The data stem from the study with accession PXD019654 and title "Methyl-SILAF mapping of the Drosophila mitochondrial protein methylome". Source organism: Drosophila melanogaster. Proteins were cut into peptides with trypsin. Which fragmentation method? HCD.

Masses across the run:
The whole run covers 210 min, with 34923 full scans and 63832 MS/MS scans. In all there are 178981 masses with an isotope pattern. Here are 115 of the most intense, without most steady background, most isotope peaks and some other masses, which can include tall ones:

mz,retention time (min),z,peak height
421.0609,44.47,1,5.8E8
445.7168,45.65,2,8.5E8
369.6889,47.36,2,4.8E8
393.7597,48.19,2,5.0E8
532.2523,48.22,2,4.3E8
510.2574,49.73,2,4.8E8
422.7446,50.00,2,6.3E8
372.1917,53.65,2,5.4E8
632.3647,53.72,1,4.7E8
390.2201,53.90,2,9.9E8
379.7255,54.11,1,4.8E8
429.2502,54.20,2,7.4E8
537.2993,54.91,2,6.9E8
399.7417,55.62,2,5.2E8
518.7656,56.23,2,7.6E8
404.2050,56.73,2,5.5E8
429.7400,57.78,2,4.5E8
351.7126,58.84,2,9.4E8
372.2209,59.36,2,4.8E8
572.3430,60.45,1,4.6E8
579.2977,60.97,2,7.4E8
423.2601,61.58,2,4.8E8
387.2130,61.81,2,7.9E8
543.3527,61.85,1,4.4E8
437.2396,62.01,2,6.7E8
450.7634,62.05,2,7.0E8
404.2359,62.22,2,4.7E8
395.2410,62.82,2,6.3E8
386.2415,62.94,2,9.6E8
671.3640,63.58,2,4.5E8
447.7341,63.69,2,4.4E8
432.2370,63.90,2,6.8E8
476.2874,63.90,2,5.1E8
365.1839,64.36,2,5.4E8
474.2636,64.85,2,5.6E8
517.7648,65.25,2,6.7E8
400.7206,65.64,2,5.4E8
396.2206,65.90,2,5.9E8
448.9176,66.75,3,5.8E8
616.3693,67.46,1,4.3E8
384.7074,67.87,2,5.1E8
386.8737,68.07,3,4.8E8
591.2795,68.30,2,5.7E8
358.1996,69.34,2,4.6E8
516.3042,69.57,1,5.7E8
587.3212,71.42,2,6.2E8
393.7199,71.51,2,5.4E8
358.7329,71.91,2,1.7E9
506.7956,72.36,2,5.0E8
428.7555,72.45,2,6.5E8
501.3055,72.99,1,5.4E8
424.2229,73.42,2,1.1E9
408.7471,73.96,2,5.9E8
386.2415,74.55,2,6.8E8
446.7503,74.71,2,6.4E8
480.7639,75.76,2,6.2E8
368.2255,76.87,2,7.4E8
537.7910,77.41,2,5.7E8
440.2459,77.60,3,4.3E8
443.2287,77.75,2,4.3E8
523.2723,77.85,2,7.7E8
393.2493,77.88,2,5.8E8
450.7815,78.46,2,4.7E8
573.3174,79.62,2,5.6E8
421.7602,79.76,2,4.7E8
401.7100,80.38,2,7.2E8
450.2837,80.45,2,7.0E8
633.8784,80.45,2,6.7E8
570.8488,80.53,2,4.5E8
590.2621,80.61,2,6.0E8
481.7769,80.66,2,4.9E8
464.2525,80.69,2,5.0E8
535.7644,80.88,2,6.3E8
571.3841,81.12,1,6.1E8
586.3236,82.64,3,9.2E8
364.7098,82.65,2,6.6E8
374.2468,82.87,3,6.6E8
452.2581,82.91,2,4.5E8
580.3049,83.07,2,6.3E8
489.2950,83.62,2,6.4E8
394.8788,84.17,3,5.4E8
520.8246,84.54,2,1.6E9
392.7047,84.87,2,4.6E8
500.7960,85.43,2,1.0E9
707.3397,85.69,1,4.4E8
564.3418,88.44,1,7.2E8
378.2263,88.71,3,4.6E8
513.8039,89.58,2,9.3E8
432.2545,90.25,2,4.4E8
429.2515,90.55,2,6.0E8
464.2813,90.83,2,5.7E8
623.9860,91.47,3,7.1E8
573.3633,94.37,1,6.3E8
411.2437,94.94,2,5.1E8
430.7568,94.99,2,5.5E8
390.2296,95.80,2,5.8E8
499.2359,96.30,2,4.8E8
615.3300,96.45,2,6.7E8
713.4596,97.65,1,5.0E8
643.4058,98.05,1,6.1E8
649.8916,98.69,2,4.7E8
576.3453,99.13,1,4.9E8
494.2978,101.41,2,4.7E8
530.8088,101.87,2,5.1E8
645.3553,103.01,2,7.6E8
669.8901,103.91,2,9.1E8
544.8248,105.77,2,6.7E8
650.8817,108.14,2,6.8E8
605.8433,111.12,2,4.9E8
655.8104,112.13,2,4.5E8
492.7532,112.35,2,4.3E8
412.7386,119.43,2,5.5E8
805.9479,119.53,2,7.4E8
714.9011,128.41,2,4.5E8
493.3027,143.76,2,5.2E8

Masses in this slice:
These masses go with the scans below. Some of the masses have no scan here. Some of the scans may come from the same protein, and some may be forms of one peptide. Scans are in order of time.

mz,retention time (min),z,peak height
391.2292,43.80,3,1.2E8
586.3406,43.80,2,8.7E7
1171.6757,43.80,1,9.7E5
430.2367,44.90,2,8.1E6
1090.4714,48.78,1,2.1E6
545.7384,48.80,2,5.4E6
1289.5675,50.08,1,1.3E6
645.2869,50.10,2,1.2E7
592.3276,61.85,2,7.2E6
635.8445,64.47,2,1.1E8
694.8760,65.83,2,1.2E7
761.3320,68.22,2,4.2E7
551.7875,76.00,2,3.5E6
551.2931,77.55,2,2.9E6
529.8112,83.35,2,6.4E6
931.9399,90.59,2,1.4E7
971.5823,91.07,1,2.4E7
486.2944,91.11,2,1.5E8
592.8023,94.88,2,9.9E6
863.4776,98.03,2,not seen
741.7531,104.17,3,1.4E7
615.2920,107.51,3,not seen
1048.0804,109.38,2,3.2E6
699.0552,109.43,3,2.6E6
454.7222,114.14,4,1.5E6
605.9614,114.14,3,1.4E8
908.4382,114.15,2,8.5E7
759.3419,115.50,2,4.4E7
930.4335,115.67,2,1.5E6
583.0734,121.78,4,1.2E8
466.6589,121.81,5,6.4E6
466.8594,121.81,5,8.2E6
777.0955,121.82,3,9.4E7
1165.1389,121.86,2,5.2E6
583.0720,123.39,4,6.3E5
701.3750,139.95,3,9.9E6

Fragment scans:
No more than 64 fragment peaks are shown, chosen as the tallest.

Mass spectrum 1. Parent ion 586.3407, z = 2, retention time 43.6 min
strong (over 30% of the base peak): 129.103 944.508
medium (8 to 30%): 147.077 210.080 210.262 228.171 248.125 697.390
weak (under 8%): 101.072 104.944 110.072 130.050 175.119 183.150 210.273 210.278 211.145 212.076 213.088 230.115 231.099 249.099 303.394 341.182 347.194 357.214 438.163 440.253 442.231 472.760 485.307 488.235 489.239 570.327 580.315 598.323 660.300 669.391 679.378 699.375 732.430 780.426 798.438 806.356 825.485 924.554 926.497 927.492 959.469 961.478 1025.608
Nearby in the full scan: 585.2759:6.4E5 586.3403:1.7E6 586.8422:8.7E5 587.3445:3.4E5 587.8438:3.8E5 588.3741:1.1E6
Peak assignments: 101.072 -> imm Q, 130.050 -> y1-NH3, 147.077 -> y1, 211.145 -> b2-NH3, 228.171 -> b2, 230.115 -> y2-H2O, 231.099 -> y2-NH3, 248.125 -> y2, 341.182 -> internal KPD, 347.194 -> y3, 357.214 -> internal TGVV, 440.253 -> b4, 442.231 -> internal PDKT, 472.760 -> y9^2+, 598.323 -> internal PDKTGV, 669.391 -> b6, 732.430 -> y7, 825.485 -> b8, 924.554 -> b9, 926.497 -> y9-H2O, 927.492 -> y9-NH3, 944.508 -> y9, 1025.608 -> b10
Best hit: VKPDKTGVVTQ
Probability correct: 0.99
Protein: Electron transfer flavoprotein subunit beta (Etfb, Q8MR58)

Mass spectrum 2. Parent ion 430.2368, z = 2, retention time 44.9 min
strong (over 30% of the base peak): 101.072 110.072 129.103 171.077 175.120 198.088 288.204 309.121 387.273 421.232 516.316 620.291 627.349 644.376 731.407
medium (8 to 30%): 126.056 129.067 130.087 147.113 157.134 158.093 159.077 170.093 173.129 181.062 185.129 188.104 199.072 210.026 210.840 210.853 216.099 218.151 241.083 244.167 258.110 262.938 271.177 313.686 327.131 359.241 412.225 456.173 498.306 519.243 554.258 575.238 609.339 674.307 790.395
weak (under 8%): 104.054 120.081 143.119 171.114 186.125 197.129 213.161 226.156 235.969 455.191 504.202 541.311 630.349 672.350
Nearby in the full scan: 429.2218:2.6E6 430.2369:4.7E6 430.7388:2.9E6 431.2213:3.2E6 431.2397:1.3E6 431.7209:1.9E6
Peak assignments: 101.072 -> a1, 158.093 -> y1-NH3, 175.120 -> y1, 188.104 -> a2, 198.088 -> b2-H2O, 199.072 -> b2-NH3, 213.161 -> internal VI, 216.099 -> b2, 258.110 -> internal QE, 271.177 -> y2-NH3, 288.204 -> y2, 313.686 -> y5-H2O^2+, 327.131 -> b3-NH3, 387.273 -> y3, 421.232 -> precursor-H2O^2+, 455.191 -> b4-H2O, 456.173 -> b4-NH3, 498.306 -> y4-H2O, 516.316 -> y4, 554.258 -> b5-H2O, 627.349 -> y5-NH3, 644.376 -> y5, 731.407 -> y6
Best hit: QSQEVIR
Probability correct: 0.99
Protein: Electron transfer flavoprotein subunit beta (Etfb, Q8MR58)

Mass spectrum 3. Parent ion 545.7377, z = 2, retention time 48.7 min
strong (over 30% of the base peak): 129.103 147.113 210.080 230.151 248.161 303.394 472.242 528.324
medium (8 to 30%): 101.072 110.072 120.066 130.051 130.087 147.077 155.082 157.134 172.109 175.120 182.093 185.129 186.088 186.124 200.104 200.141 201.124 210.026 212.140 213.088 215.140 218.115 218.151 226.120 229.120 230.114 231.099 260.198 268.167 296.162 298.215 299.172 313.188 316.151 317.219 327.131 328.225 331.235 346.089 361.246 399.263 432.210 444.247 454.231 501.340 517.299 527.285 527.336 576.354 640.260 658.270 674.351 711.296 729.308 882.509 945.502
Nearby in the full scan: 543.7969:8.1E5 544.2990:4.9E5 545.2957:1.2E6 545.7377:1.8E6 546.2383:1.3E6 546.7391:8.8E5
Peak assignments: 101.072 -> a1, 120.066 -> y1, 172.109 -> a2, 182.093 -> b2-H2O, 200.104 -> b2, 230.114 -> y2-H2O, 231.099 -> y2-NH3, 296.162 -> b3-NH3, 313.188 -> b3, 640.260 -> b6-H2O, 658.270 -> b6, 711.296 -> b7-H2O, 729.308 -> b7
Best hit: QAIDDDANQT
Probability correct: 0.99
Protein: Electron transfer flavoprotein subunit beta (Etfb, Q8MR58)

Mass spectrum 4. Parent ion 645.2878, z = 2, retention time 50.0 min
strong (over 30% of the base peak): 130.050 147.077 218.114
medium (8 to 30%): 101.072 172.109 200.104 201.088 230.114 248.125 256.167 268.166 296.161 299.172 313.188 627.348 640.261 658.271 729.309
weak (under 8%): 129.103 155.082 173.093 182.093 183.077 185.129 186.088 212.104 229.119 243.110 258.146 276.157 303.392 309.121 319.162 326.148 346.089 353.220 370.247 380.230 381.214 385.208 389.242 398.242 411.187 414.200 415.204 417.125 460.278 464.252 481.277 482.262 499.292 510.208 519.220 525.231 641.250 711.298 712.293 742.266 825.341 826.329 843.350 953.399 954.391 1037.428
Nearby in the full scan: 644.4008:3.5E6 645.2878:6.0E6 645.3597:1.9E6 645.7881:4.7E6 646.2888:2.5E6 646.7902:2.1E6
Relative to scan 3, the neutral mass is about 199.10 Da heavier. Recurring here: scan 3's b2, b3, b6 and b7. Moved by the same mass: scan 3's y1 to 319.162 (y3 here).
Peak assignments: 101.072 -> a1, 130.050 -> y1-NH3, 147.077 -> y1, 155.082 -> internal TA-H2O, 172.109 -> a2, 173.093 -> internal TA, 182.093 -> b2-H2O, 183.077 -> b2-NH3, 185.129 -> internal AI, 186.088 -> internal AN, 200.104 -> b2, 201.088 -> y2-NH3, 212.104 -> internal QT-H2O, 218.114 -> y2, 229.119 -> internal ID, 230.114 -> internal QT, 243.110 -> internal NQ, 296.161 -> b3-NH3, 313.188 -> b3, 319.162 -> y3, 346.089 -> internal DDD, 411.187 -> b4-NH3, 417.125 -> internal DDDA, 525.231 -> b5-H2O, 640.261 -> b6-H2O, 641.250 -> b6-NH3, 658.271 -> b6, 711.298 -> b7-H2O, 729.309 -> b7, 825.341 -> b8-H2O, 826.329 -> b8-NH3, 843.350 -> b8, 953.399 -> b9-H2O, 954.391 -> b9-NH3
Best hit: QAIDDDANQTAQ
Probability correct: 0.99
Protein: Electron transfer flavoprotein subunit beta (Etfb, Q8MR58)

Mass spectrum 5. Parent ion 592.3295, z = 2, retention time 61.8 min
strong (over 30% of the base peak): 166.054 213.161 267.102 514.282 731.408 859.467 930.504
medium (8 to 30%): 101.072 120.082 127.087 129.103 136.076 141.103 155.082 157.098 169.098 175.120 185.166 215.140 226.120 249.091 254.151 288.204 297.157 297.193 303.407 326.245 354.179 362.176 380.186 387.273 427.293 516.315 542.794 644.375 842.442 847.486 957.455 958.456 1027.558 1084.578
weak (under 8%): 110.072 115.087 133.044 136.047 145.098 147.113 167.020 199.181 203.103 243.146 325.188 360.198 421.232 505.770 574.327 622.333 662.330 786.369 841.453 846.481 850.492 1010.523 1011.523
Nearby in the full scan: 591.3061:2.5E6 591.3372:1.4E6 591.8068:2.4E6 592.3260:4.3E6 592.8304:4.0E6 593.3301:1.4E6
Relative to scan 2, the neutral mass is about 324.19 Da heavier. Shared peaks include scan 2's y1, y2, y3, y4, y5 and y6.
Peak assignments: 101.072 -> imm Q, 127.087 -> internal GP-CO, 129.103 -> a2, 141.103 -> internal PA-CO, 155.082 -> internal GP, 157.098 -> b2, 169.098 -> internal PA, 175.120 -> y1, 185.166 -> internal VI-CO, 213.161 -> internal VI, 226.120 -> internal GPA, 254.151 -> b3, 288.204 -> y2, 297.157 -> internal PAQ, 297.193 -> a4, 325.188 -> b4, 354.179 -> internal GPAQ, 387.273 -> y3, 421.232 -> y7-H2O^2+, 505.770 -> y9-NH3^2+, 514.282 -> y9^2+, 516.315 -> y4, 542.794 -> y10^2+, 644.375 -> y5, 731.408 -> y6, 841.453 -> y7-H2O, 842.442 -> y7-NH3, 859.467 -> y7, 930.504 -> y8, 1010.523 -> y9-NH3, 1011.523 -> y9-NH3 iso1, 1027.558 -> y9, 1084.578 -> y10
Best hit: VGPAQSQEVIR
Probability correct: 0.99
Protein: Electron transfer flavoprotein subunit beta (Etfb, Q8MR58)

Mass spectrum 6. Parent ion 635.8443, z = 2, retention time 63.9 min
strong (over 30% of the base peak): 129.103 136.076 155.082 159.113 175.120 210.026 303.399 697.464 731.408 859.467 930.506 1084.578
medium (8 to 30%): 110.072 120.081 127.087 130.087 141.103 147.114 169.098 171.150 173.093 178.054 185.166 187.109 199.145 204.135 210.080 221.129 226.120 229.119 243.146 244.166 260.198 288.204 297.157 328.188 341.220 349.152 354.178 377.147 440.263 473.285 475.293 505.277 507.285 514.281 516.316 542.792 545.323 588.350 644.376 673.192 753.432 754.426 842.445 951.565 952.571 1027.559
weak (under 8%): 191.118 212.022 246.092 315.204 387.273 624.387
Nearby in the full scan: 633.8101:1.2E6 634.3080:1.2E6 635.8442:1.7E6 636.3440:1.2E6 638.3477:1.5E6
Against scan 5, the neutral mass is about 87.03 Da heavier. The peaks in common include scan 5's y5, y6, y7, y8, y9, y9^2+, y10 and y10^2+.
Peak assignments: 159.113 -> a2, 169.098 -> b2-H2O, 175.120 -> y1, 187.109 -> b2, 226.120 -> b3-H2O, 288.204 -> y2, 297.157 -> internal PAQ, 354.178 -> internal GPAQ, 387.273 -> y3, 505.277 -> y9-H2O^2+, 514.281 -> y9^2+, 516.316 -> y4, 542.792 -> y10^2+, 644.376 -> y5, 731.408 -> y6, 842.445 -> y7-NH3, 859.467 -> y7, 930.506 -> y8, 1027.559 -> y9, 1084.578 -> y10
Best hit: SVGPAQSQEVIR
Probability correct: 0.99
Protein: Electron transfer flavoprotein subunit beta (Etfb, Q8MR58)

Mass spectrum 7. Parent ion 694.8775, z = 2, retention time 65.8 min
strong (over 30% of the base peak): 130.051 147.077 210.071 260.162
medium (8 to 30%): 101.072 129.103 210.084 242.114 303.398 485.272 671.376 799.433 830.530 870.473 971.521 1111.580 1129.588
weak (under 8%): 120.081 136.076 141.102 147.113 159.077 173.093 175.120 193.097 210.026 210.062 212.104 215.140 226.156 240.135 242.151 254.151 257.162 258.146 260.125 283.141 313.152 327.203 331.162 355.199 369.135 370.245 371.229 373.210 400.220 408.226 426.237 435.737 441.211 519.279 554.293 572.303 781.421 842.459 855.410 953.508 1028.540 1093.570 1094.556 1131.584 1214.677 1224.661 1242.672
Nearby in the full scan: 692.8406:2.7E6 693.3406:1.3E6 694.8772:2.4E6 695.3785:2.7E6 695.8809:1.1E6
Peak assignments: no ion series assigned
Best hit: no confident match

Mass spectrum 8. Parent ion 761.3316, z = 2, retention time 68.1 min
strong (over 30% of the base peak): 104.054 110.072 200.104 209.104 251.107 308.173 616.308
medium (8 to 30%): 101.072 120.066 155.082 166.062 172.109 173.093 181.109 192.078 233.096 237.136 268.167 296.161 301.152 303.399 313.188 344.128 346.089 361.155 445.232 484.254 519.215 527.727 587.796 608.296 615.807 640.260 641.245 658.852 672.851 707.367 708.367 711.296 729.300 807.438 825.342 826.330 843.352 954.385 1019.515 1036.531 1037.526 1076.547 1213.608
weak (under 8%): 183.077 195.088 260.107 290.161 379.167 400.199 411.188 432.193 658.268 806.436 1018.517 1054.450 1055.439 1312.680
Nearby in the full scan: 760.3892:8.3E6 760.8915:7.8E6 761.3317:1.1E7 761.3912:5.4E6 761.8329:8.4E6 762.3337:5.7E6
Compared with scan 4, this peptide measures about 232.09 Da heavier. The peaks in common include that scan's b2, b3, b6, b7 and b8. Moved by the same mass: scan 4's y1 to 379.167 (y3 here).
Peak assignments: 101.072 -> a1, 104.054 -> imm M, 120.066 -> y1, 172.109 -> a2, 183.077 -> b2-NH3, 200.104 -> b2, 233.096 -> y2-H2O, 251.107 -> y2, 296.161 -> b3-NH3, 301.152 -> internal QTA, 313.188 -> b3, 346.089 -> internal DDD, 361.155 -> y3-H2O, 379.167 -> y3, 411.188 -> b4-NH3, 432.193 -> y4-H2O, 640.260 -> b6-H2O, 641.245 -> b6-NH3, 658.268 -> b6, 711.296 -> b7-H2O, 729.300 -> b7, 825.342 -> b8-H2O, 826.330 -> b8-NH3, 843.352 -> b8, 954.385 -> b9-NH3, 1054.450 -> b10-H2O, 1055.439 -> b10-NH3
Best hit: QAIDDDANQTAQMT
Probability correct: 0.99
Protein: Electron transfer flavoprotein subunit beta (Etfb, Q8MR58)

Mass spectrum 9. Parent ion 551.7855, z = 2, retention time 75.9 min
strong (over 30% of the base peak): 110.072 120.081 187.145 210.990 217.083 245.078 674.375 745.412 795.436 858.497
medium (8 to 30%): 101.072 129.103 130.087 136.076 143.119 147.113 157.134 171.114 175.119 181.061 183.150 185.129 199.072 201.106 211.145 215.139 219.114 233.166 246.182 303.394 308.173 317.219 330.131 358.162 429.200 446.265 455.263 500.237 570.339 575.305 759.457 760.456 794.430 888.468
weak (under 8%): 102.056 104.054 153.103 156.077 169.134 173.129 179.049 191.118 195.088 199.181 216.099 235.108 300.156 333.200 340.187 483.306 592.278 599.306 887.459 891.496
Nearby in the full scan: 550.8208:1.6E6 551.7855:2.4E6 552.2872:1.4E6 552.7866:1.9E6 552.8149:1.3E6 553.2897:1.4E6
Peak assignments: 102.056 -> imm E, 129.103 -> y1-H2O, 130.087 -> y1-NH3, 147.113 -> y1, 217.083 -> a2, 245.078 -> b2, 246.182 -> y2, 300.156 -> internal AVE, 317.219 -> y3, 330.131 -> internal EEA, 358.162 -> b3, 429.200 -> b4, 446.265 -> y4, 575.305 -> y5, 674.375 -> y6, 745.412 -> y7, 858.497 -> y8
Best hit: DEIAVEEAVK
Probability correct: 0.99
Protein: Electron transfer flavoprotein subunit beta (Etfb, Q8MR58)

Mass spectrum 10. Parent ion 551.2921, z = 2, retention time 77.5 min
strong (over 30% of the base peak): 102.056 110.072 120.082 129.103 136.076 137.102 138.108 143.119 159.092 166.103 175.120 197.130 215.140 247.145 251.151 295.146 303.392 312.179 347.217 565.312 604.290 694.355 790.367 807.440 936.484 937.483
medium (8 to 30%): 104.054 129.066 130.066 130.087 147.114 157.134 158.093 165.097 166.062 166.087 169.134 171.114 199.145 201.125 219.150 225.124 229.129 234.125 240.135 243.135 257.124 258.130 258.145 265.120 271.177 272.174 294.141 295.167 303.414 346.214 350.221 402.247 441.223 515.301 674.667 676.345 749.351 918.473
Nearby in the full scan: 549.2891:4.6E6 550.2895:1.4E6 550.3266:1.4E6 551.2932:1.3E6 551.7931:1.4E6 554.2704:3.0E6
Peak assignments: no ion series assigned
Best hit: none found

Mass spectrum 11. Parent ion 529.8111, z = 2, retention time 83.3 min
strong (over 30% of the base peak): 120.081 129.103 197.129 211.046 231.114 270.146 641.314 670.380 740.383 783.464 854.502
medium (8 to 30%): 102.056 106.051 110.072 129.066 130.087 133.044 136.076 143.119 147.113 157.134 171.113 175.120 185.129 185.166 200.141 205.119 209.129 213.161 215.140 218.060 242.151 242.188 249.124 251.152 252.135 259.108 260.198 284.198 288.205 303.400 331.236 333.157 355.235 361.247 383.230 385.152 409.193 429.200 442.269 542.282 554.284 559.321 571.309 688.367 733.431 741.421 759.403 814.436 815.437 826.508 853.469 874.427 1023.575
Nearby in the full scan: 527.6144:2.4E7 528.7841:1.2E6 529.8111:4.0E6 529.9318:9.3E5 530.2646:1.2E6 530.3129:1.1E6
Peak assignments: 102.056 -> imm E, 106.051 -> y1, 205.119 -> y2, 242.188 -> b2, 284.198 -> internal VIA, 383.230 -> b7-H2O^2+, 429.200 -> internal AEEV, 442.269 -> b4, 554.284 -> b5-NH3, 571.309 -> b5, 670.380 -> b6, 783.464 -> b7, 826.508 -> a8, 854.502 -> b8
Best hit: KLAEEVIAVS
Probability correct: 0.99
Protein: Electron transfer flavoprotein subunit beta (Etfb, Q8MR58)

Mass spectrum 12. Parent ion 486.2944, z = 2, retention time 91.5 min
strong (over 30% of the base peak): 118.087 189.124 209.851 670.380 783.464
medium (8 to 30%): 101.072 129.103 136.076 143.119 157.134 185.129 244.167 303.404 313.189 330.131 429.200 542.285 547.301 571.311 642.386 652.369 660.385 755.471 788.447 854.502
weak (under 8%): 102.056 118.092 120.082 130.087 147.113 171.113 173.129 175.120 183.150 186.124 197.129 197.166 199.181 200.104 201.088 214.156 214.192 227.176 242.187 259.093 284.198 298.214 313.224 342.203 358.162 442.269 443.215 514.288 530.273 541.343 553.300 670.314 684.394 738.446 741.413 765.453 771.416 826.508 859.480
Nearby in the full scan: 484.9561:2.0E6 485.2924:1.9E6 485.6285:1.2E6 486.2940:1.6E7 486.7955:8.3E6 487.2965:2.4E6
Relative to scan 11, the neutral mass is about 87.03 Da lighter. Recurring here: that scan's b2, b4, b5, b6, b7 and b8. Shifted by that mass: scan 11's y2 to 118.087 (y1 here).
Peak assignments: 102.056 -> imm E, 118.087 -> y1, 157.134 -> internal LA-CO, 171.113 -> y2-H2O, 185.129 -> internal LA, 189.124 -> y2, 201.088 -> internal AE, 214.192 -> a2, 242.187 -> b2, 259.093 -> internal EE, 284.198 -> y3-H2O, 313.224 -> b3, 330.131 -> internal AEE, 342.203 -> internal EVI, 358.162 -> internal EEV, 429.200 -> internal AEEV, 442.269 -> b4, 443.215 -> internal LAEE, 553.300 -> b5-H2O, 571.311 -> b5, 642.386 -> a6, 652.369 -> b6-H2O, 670.380 -> b6, 755.471 -> a7, 765.453 -> b7-H2O, 783.464 -> b7, 826.508 -> a8, 854.502 -> b8
Best hit: KLAEEVIAV
Probability correct: 0.99
Protein: Electron transfer flavoprotein subunit beta (Etfb, Q8MR58)

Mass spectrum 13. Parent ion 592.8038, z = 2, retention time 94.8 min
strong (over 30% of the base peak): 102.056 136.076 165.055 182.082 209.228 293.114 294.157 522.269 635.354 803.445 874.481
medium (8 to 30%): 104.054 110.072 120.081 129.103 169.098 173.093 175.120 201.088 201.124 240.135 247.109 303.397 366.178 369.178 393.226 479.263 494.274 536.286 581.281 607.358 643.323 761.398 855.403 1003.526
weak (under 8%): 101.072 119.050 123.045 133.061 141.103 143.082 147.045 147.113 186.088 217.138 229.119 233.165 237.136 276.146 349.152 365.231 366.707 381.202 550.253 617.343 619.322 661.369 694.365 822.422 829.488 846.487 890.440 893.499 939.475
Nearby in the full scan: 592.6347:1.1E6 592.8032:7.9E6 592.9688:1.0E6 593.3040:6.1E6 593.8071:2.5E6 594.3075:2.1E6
Peak assignments: 102.056 -> imm E, 110.072 -> imm H, 129.103 -> a2, 136.076 -> imm Y, 141.103 -> internal PA-CO, 143.082 -> internal AA, 169.098 -> internal PA, 173.093 -> internal AE-CO, 182.082 -> y1, 201.088 -> internal AE, 201.124 -> internal VE-CO, 229.119 -> internal VE, 237.136 -> internal VH, 240.135 -> internal PAA, 276.146 -> b3-H2O, 293.114 -> y2-H2O, 294.157 -> b3, 365.231 -> a4, 366.178 -> internal HVE, 366.707 -> b7^2+, 369.178 -> internal PAAE, 393.226 -> b4, 479.263 -> internal HVEI, 494.274 -> a5, 522.269 -> b5, 550.253 -> y5, 607.358 -> a6, 617.343 -> b6-H2O, 635.354 -> b6, 803.445 -> b8, 846.487 -> a9, 874.481 -> b9, 1003.526 -> b10
Best hit: GVHVEIPAAEY
Probability correct: 0.99
Protein: Electron transfer flavoprotein subunit beta (Etfb, Q8MR58)

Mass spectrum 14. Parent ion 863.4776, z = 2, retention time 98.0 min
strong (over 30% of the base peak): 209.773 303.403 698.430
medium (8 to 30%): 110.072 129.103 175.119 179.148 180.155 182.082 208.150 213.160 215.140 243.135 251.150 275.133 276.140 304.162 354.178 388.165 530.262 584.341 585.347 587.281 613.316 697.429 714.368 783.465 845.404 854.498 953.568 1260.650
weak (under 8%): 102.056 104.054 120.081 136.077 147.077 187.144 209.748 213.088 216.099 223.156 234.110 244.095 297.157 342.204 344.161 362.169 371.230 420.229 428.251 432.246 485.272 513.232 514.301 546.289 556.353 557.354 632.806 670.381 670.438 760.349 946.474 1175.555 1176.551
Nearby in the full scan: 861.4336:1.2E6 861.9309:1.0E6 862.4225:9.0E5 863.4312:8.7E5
Compared with scan 11, the neutral mass is about 667.33 Da heavier. The peaks in common include that scan's b6, b7 and b8.
Peak assignments: 102.056 -> imm E, 147.077 -> y1, 216.099 -> y2-H2O, 234.110 -> y2, 344.161 -> y3-H2O, 362.169 -> y3, 513.232 -> y5-NH3, 530.262 -> y5, 587.281 -> y6, 670.381 -> b6, 783.465 -> b7, 854.498 -> b8, 953.568 -> b9
Best hit: KLAEEVIAVSVGPAQSQ
Probability correct: 0.99
Protein: Electron transfer flavoprotein subunit beta (Etfb, Q8MR58)

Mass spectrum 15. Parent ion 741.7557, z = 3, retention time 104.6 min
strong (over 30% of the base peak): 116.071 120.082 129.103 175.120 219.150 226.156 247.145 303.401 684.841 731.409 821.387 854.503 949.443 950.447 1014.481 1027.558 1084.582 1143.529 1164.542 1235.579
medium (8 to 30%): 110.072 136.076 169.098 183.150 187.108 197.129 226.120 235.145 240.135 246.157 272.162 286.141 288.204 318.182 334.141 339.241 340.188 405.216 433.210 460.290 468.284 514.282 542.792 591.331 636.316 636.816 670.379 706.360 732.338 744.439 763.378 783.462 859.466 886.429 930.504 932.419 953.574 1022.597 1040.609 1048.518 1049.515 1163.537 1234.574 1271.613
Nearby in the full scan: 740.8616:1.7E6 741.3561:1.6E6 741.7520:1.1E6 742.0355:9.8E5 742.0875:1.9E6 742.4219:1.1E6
Compared with scan 14, this peptide measures about 497.30 Da heavier. The peaks in common include that scan's b6, b7, b8 and b9. Moved by the same mass: scan 14's y2 to 731.409 (y6 here), y3 to 859.466 (y7 here), y5 to 1027.558 (y9 here), y6 to 1084.582 (y10 here).
Peak assignments: 175.120 -> y1, 226.120 -> internal GPA, 288.204 -> y2, 468.284 -> b9-H2O^2+, 514.282 -> y9^2+, 542.792 -> y10^2+, 670.379 -> b6, 731.409 -> y6, 783.462 -> b7, 854.503 -> b8, 859.466 -> y7, 930.504 -> y8, 953.574 -> b9, 1022.597 -> b10-H2O, 1027.558 -> y9, 1040.609 -> b10, 1084.582 -> y10
Best hit: KLAEEVIAVSVGPAQSQEVIR
Probability correct: 0.99
Protein: Electron transfer flavoprotein subunit beta (Etfb, Q8MR58)

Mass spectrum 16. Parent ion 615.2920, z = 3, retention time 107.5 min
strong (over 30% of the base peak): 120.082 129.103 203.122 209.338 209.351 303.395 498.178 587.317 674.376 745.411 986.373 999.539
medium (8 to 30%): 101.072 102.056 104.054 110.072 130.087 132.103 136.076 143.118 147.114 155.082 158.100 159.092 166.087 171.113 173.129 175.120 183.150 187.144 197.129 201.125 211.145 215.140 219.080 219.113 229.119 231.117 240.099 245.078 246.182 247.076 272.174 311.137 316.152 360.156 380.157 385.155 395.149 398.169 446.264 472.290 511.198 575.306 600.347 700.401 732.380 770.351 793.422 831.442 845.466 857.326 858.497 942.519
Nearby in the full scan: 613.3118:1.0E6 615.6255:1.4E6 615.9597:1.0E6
Against scan 9, the neutral mass is about 741.30 Da heavier. Shared peaks include scan 9's y1, y2, y4, y5, y6, y7 and y8. Shifted by that mass: that scan's b2 to 986.373 (b8 here).
Peak assignments: 102.056 -> imm E, 104.054 -> imm M, 110.072 -> imm H, 120.082 -> imm F, 129.103 -> y1-H2O, 130.087 -> y1-NH3, 147.114 -> y1, 246.182 -> y2, 360.156 -> internal PFD, 446.264 -> y4, 498.178 -> b4, 575.306 -> y5, 674.376 -> y6, 745.411 -> y7, 857.326 -> b7, 858.497 -> y8, 986.373 -> b8
Best hit: [+27.9949]-HSMNPFDEIAVEEAVK
Probability correct: 0.75
Other contenders: HS[+27.9949]MNPFDEIAVEEAVK 0.05; anything else 0.20
Too few site-determining ions to place the modification firmly.
Protein: Electron transfer flavoprotein subunit beta (Etfb, Q8MR58), if the peptide is right

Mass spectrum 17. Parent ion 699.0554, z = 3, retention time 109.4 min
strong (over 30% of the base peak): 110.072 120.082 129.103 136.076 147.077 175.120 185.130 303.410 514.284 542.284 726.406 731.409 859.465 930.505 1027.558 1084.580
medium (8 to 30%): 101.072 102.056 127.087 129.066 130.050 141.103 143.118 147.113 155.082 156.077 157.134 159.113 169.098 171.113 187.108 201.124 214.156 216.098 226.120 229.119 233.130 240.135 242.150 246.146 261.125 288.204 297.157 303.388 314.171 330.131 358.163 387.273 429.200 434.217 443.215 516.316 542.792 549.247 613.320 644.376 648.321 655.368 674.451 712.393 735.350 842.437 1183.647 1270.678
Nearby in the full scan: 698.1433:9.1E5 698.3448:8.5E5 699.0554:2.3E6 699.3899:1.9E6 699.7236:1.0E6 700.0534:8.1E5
Against scan 15, the neutral mass is about 128.10 Da lighter. Shared peaks include that scan's y2, y6, y7, y8, y9, y9^2+, y10 and y10^2+. Moved by the same mass: that scan's b6 to 542.284 (b5 here), b7 to 655.368 (b6 here), b8 to 726.406 (b7 here).
Peak assignments: 101.072 -> imm Q, 102.056 -> imm E, 127.087 -> internal GP-CO, 141.103 -> internal PA-CO, 143.118 -> internal AV-CO, 155.082 -> internal GP, 157.134 -> a2, 159.113 -> internal VS-CO, 169.098 -> internal PA, 171.113 -> internal AV, 175.120 -> y1, 185.130 -> b2, 187.108 -> internal VS, 201.124 -> internal EV-CO, 216.098 -> internal QS, 226.120 -> internal GPA, 229.119 -> internal EV, 288.204 -> y2, 297.157 -> internal PAQ, 314.171 -> b3, 330.131 -> internal AEE, 358.163 -> internal EEV, 387.273 -> y3, 429.200 -> internal AEEV, 443.215 -> b4, 514.284 -> y9^2+, 516.316 -> y4, 542.284 -> b5, 542.792 -> y10^2+, 644.376 -> y5, 655.368 -> b6, 726.406 -> b7, 731.409 -> y6, 842.437 -> y7-NH3, 859.465 -> y7, 930.505 -> y8, 1027.558 -> y9, 1084.580 -> y10, 1183.647 -> y11, 1270.678 -> y12
Best hit: LAEEVIAVSVGPAQSQEVIR
Probability correct: 0.99
Protein: Electron transfer flavoprotein subunit beta (Etfb, Q8MR58)

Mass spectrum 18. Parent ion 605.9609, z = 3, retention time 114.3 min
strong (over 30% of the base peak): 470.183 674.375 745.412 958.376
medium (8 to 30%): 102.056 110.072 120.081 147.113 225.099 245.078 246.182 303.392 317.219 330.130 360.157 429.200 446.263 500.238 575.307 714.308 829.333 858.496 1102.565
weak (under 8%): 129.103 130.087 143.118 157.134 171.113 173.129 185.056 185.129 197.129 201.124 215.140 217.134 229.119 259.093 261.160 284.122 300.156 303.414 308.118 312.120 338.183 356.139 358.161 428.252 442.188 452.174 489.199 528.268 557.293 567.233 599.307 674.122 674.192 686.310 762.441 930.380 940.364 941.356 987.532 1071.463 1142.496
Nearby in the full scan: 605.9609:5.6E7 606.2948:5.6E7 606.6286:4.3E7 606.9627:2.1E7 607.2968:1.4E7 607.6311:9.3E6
Against scan 9, the neutral mass is about 713.30 Da heavier. The peaks in common include scan 9's y1, y2, y3, y4, y5, y6, y7 and y8. Shifted by that mass: that scan's b2 to 958.376 (b8 here), b3 to 1071.463 (b9 here), b4 to 1142.496 (b10 here).
Peak assignments: 102.056 -> imm E, 110.072 -> imm H, 120.081 -> imm F, 129.103 -> y1-H2O, 130.087 -> y1-NH3, 143.118 -> internal AV-CO, 147.113 -> y1, 157.134 -> internal IA-CO, 171.113 -> internal AV, 185.129 -> internal IA, 201.124 -> internal VE-CO, 225.099 -> b2, 229.119 -> internal VE, 245.078 -> internal DE, 246.182 -> y2, 259.093 -> internal EE, 284.122 -> b5^2+, 300.156 -> internal AVE, 312.120 -> internal EEA-H2O, 317.219 -> y3, 330.130 -> internal EEA, 356.139 -> b3, 358.161 -> internal DEI, 360.157 -> internal PFD, 428.252 -> y4-H2O, 429.200 -> internal DEIA, 442.188 -> a4, 446.263 -> y4, 452.174 -> b4-H2O, 470.183 -> b4, 489.199 -> internal PFDE, 557.293 -> y5-H2O, 567.233 -> b5, 575.307 -> y5, 674.375 -> y6, 686.310 -> a6, 714.308 -> b6, 745.412 -> y7, 829.333 -> b7, 858.496 -> y8, 930.380 -> a8, 940.364 -> b8-H2O, 941.356 -> b8-NH3, 958.376 -> b8, 987.532 -> y9, 1071.463 -> b9, 1102.565 -> y10, 1142.496 -> b10
Best hit: HSMNPFDEIAVEEAVK
Probability correct: 0.99
Protein: Electron transfer flavoprotein subunit beta (Etfb, Q8MR58)

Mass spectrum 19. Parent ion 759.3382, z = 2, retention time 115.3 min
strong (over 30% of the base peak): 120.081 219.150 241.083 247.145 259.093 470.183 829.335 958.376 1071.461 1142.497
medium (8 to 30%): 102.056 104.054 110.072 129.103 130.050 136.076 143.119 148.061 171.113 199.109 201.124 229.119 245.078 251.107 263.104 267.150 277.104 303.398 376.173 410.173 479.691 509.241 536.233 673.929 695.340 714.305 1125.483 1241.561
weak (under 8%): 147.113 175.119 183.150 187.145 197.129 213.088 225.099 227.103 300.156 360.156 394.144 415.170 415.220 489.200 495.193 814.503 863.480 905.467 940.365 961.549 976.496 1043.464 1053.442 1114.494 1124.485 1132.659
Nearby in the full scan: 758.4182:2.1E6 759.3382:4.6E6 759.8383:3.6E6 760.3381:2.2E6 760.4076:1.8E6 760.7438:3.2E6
Compared with scan 18, this peptide measures about 298.20 Da lighter. Recurring here: that scan's b2, b4, b6, b7, b8, b9 and b10. Moved by the same mass: scan 18's y4 to 148.061 (y1 here), y5 to 277.104 (y2 here), y6 to 376.173 (y3 here).
Peak assignments: 102.056 -> imm E, 104.054 -> imm M, 110.072 -> imm H, 120.081 -> imm F, 130.050 -> y1-H2O, 143.119 -> internal AV-CO, 148.061 -> y1, 171.113 -> internal AV, 201.124 -> internal VE-CO, 225.099 -> b2, 229.119 -> internal VE, 245.078 -> internal DE, 259.093 -> y2-H2O, 263.104 -> internal FD, 277.104 -> y2, 300.156 -> internal AVE, 360.156 -> internal PFD, 376.173 -> y3, 415.170 -> b7^2+, 470.183 -> b4, 479.691 -> b8^2+, 489.200 -> internal PFDE, 536.233 -> b9^2+, 714.305 -> b6, 829.335 -> b7, 940.365 -> b8-H2O, 958.376 -> b8, 1043.464 -> a9, 1053.442 -> b9-H2O, 1071.461 -> b9, 1124.485 -> b10-H2O, 1125.483 -> b10-H2O iso1, 1142.497 -> b10, 1241.561 -> b11
Best hit: HSMNPFDEIAVEE
Probability correct: 0.99
Protein: Electron transfer flavoprotein subunit beta (Etfb, Q8MR58)

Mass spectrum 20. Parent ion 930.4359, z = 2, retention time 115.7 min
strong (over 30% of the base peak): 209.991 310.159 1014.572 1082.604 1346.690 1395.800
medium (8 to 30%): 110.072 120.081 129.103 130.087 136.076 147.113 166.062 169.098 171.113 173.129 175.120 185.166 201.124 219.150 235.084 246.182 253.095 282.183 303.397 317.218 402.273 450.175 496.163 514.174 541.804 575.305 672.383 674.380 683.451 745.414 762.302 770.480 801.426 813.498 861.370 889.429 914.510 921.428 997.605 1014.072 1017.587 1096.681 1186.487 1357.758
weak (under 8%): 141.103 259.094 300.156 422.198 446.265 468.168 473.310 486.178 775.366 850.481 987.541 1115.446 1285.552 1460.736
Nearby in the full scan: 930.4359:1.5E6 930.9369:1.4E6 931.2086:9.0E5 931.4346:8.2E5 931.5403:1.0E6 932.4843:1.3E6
Relative to scan 18, the neutral mass is about 44.00 Da heavier. Recurring here: scan 18's y1, y2, y3, y4, y5, y6, y7 and y9. Moved by the same mass: scan 18's b4 to 514.174, b9 to 1115.446, b10 to 1186.487.
Peak assignments: 110.072 -> imm H, 120.081 -> imm F, 129.103 -> y1-H2O, 130.087 -> y1-NH3, 147.113 -> y1, 166.062 -> b1, 235.084 -> b2-H2O, 246.182 -> y2, 253.095 -> b2, 300.156 -> internal AVE, 317.218 -> y3, 446.265 -> y4, 450.175 -> b4-CH4SO, 486.178 -> a4, 496.163 -> b4-H2O, 514.174 -> b4, 575.305 -> y5, 674.380 -> y6, 745.414 -> y7, 921.428 -> precursor-H2O^2+, 987.541 -> y9, 1115.446 -> b9, 1186.487 -> b10, 1285.552 -> b11, 1346.690 -> y12, 1460.736 -> y13
Best hit: [+27.9949]-HSM[+15.9949]NPFDEIAVEEAVK
Probability correct: 0.85
Other contenders: anything else 0.15
Protein: Electron transfer flavoprotein subunit beta (Etfb, Q8MR58)

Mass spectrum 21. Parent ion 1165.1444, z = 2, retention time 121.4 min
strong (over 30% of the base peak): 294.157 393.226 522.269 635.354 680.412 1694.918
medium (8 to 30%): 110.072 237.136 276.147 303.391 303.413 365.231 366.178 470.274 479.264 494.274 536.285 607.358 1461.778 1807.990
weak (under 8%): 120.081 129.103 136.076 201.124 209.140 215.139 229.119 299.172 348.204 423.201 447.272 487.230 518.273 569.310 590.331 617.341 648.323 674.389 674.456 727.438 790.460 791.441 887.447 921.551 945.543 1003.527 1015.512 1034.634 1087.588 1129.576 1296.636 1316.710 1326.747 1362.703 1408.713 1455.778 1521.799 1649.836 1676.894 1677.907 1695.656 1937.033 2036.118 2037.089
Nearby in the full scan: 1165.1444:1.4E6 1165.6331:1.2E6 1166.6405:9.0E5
Against scan 13, this peptide measures about 1144.68 Da heavier. Shared peaks include that scan's b3, b4, b5, b6 and b10. Moved by the same mass: scan 13's y1 to 1326.747 (y11 here), y5 to 1694.918 (y15 here).
Peak assignments: 110.072 -> imm H, 129.103 -> a2, 136.076 -> imm Y, 201.124 -> internal VE-CO, 209.140 -> internal VH-CO, 229.119 -> internal VE, 237.136 -> internal VH, 276.147 -> b3-H2O, 294.157 -> b3, 348.204 -> internal PIH, 365.231 -> a4, 366.178 -> internal HVE, 393.226 -> b4, 447.272 -> internal PIHV, 470.274 -> y4, 479.264 -> internal HVEI, 494.274 -> a5, 522.269 -> b5, 607.358 -> a6, 617.341 -> b6-H2O, 635.354 -> b6, 648.323 -> b12^2+, 680.412 -> y6, 790.460 -> y7-H2O, 791.441 -> y7-NH3, 921.551 -> y8, 1003.527 -> b10, 1034.634 -> y9, 1326.747 -> y11, 1408.713 -> b13, 1455.778 -> y12, 1521.799 -> b14, 1676.894 -> y15-H2O, 1677.907 -> y15-NH3, 1694.918 -> y15, 1807.990 -> y16, 1937.033 -> y17, 2036.118 -> y18
Best hit: GVHVEIPAAEYELLQPIHVSK
Probability correct: 0.90
Protein: Electron transfer flavoprotein subunit beta (Etfb, Q8MR58)

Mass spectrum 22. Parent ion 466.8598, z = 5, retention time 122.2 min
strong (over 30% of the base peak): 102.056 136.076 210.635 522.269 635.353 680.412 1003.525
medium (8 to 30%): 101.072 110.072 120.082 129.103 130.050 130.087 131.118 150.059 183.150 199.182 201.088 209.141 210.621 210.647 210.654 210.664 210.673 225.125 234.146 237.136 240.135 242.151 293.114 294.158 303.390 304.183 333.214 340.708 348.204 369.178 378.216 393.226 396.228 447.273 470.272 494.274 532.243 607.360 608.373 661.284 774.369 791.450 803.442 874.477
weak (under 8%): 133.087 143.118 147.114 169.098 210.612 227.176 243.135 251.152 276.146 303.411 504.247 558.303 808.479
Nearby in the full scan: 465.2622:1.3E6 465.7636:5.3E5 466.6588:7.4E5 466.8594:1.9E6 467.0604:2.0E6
Peak assignments: 101.072 -> imm Q, 102.056 -> imm E, 110.072 -> imm H, 129.103 -> a2, 130.087 -> y1-NH3, 136.076 -> imm Y, 147.114 -> y1, 169.098 -> internal PA, 199.182 -> internal LL-CO, 201.088 -> internal AE, 209.141 -> internal VH-CO, 225.125 -> internal EI-H2O, 227.176 -> internal LL, 234.146 -> y2, 237.136 -> internal VH, 240.135 -> internal PAA, 242.151 -> internal LQ, 243.135 -> internal EI, 251.152 -> internal IH, 276.146 -> b3-H2O, 293.114 -> internal EY, 294.158 -> b3, 333.214 -> y3, 340.708 -> y6^2+, 348.204 -> internal PIH, 369.178 -> internal PAAE, 393.226 -> b4, 396.228 -> y7-NH3^2+, 447.273 -> internal PIHV, 470.272 -> y4, 494.274 -> a5, 522.269 -> b5, 532.243 -> internal PAAEY, 607.360 -> a6, 635.353 -> b6, 661.284 -> internal PAAEYE, 680.412 -> y6, 791.450 -> y7-NH3, 803.442 -> b8, 808.479 -> y7, 874.477 -> b9, 1003.525 -> b10
Best hit: GVHVEIPAAEYELLQPIHVSK with an M+1 precursor
Probability correct: 0.99
Protein: Electron transfer flavoprotein subunit beta (Etfb, Q8MR58)

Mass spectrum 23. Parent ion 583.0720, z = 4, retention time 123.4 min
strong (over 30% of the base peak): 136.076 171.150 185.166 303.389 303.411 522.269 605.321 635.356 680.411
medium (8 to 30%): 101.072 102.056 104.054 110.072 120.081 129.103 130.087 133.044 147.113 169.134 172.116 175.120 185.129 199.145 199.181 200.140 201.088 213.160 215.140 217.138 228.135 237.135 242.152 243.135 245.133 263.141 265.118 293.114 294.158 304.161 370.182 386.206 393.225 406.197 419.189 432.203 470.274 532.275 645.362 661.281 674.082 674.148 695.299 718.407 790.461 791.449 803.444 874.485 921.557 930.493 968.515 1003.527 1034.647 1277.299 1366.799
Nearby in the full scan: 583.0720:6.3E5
The same neutral mass as scan 21, in a different charge state, but 2 min later. Shared peaks include scan 21's b4, b5, b6, b10, y4, y6, y8 and y9.
Peak assignments: 101.072 -> imm Q, 102.056 -> imm E, 110.072 -> imm H, 129.103 -> a2, 130.087 -> y1-NH3, 136.076 -> imm Y, 147.113 -> y1, 294.158 -> b3, 393.225 -> b4, 406.197 -> internal YEL, 470.274 -> y4, 522.269 -> b5, 635.356 -> b6, 661.281 -> internal PAAEYE, 680.411 -> y6, 790.461 -> y7-H2O, 791.449 -> y7-NH3, 803.444 -> b8, 874.485 -> b9, 921.557 -> y8, 930.493 -> b17^2+, 1003.527 -> b10, 1034.647 -> y9
Best hit: GVHVEIPAAEYELLQPIHVSK
Probability correct: 0.99
Protein: Electron transfer flavoprotein subunit beta (Etfb, Q8MR58)

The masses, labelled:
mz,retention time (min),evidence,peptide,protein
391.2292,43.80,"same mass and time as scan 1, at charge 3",VKPDKTGVVTQ,Etfb
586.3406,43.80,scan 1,VKPDKTGVVTQ,Etfb
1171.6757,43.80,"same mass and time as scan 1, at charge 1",VKPDKTGVVTQ,Etfb
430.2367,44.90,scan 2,QSQEVIR,Etfb
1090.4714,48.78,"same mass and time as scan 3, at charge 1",QAIDDDANQT,Etfb
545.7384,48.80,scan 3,QAIDDDANQT,Etfb
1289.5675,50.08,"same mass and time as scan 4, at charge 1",QAIDDDANQTAQ,Etfb
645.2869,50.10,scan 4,QAIDDDANQTAQ,Etfb
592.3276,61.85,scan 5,VGPAQSQEVIR,Etfb
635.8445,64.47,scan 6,SVGPAQSQEVIR,Etfb
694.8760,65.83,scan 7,unassigned,-
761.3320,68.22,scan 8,QAIDDDANQTAQMT,Etfb
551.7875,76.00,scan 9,DEIAVEEAVK,Etfb
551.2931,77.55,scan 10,unassigned,-
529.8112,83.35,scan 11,KLAEEVIAVS,Etfb
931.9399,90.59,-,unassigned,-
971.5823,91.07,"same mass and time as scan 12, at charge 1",KLAEEVIAV,Etfb
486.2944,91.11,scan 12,KLAEEVIAV,Etfb
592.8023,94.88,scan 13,GVHVEIPAAEY,Etfb
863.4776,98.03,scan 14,KLAEEVIAVSVGPAQSQ,Etfb
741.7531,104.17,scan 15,KLAEEVIAVSVGPAQSQEVIR,Etfb
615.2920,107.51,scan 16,[+27.9949]-HSMNPFDEIAVEEAVK (uncertain),"Etfb, if the peptide is right"
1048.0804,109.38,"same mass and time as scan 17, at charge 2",LAEEVIAVSVGPAQSQEVIR,Etfb
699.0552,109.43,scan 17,LAEEVIAVSVGPAQSQEVIR,Etfb
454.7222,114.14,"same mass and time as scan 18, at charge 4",HSMNPFDEIAVEEAVK,Etfb
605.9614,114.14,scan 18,HSMNPFDEIAVEEAVK,Etfb
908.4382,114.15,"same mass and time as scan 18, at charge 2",HSMNPFDEIAVEEAVK,Etfb
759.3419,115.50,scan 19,HSMNPFDEIAVEE,Etfb
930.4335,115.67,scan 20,[+27.9949]-HSM[+15.9949]NPFDEIAVEEAVK,Etfb
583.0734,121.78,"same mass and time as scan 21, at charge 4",GVHVEIPAAEYELLQPIHVSK,Etfb
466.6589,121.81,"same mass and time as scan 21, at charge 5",GVHVEIPAAEYELLQPIHVSK,Etfb
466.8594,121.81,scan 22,GVHVEIPAAEYELLQPIHVSK with an M+1 precursor,Etfb
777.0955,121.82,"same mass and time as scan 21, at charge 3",GVHVEIPAAEYELLQPIHVSK,Etfb
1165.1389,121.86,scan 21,GVHVEIPAAEYELLQPIHVSK,Etfb
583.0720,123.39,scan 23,GVHVEIPAAEYELLQPIHVSK,Etfb
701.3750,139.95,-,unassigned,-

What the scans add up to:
- Scans 1, 2, 3, 4, 5, 6, 8, 9, 11, 12, 13, 14, 15, 17, 18, 19, 20, 21, 22 and 23: 17 peptides of Electron transfer flavoprotein subunit beta (Etfb, Q8MR58). These scans cover residues 21-31, 35-50, 55-75, 85-105 and 124-137 of its 254 residues. Scan 16 may belong here too.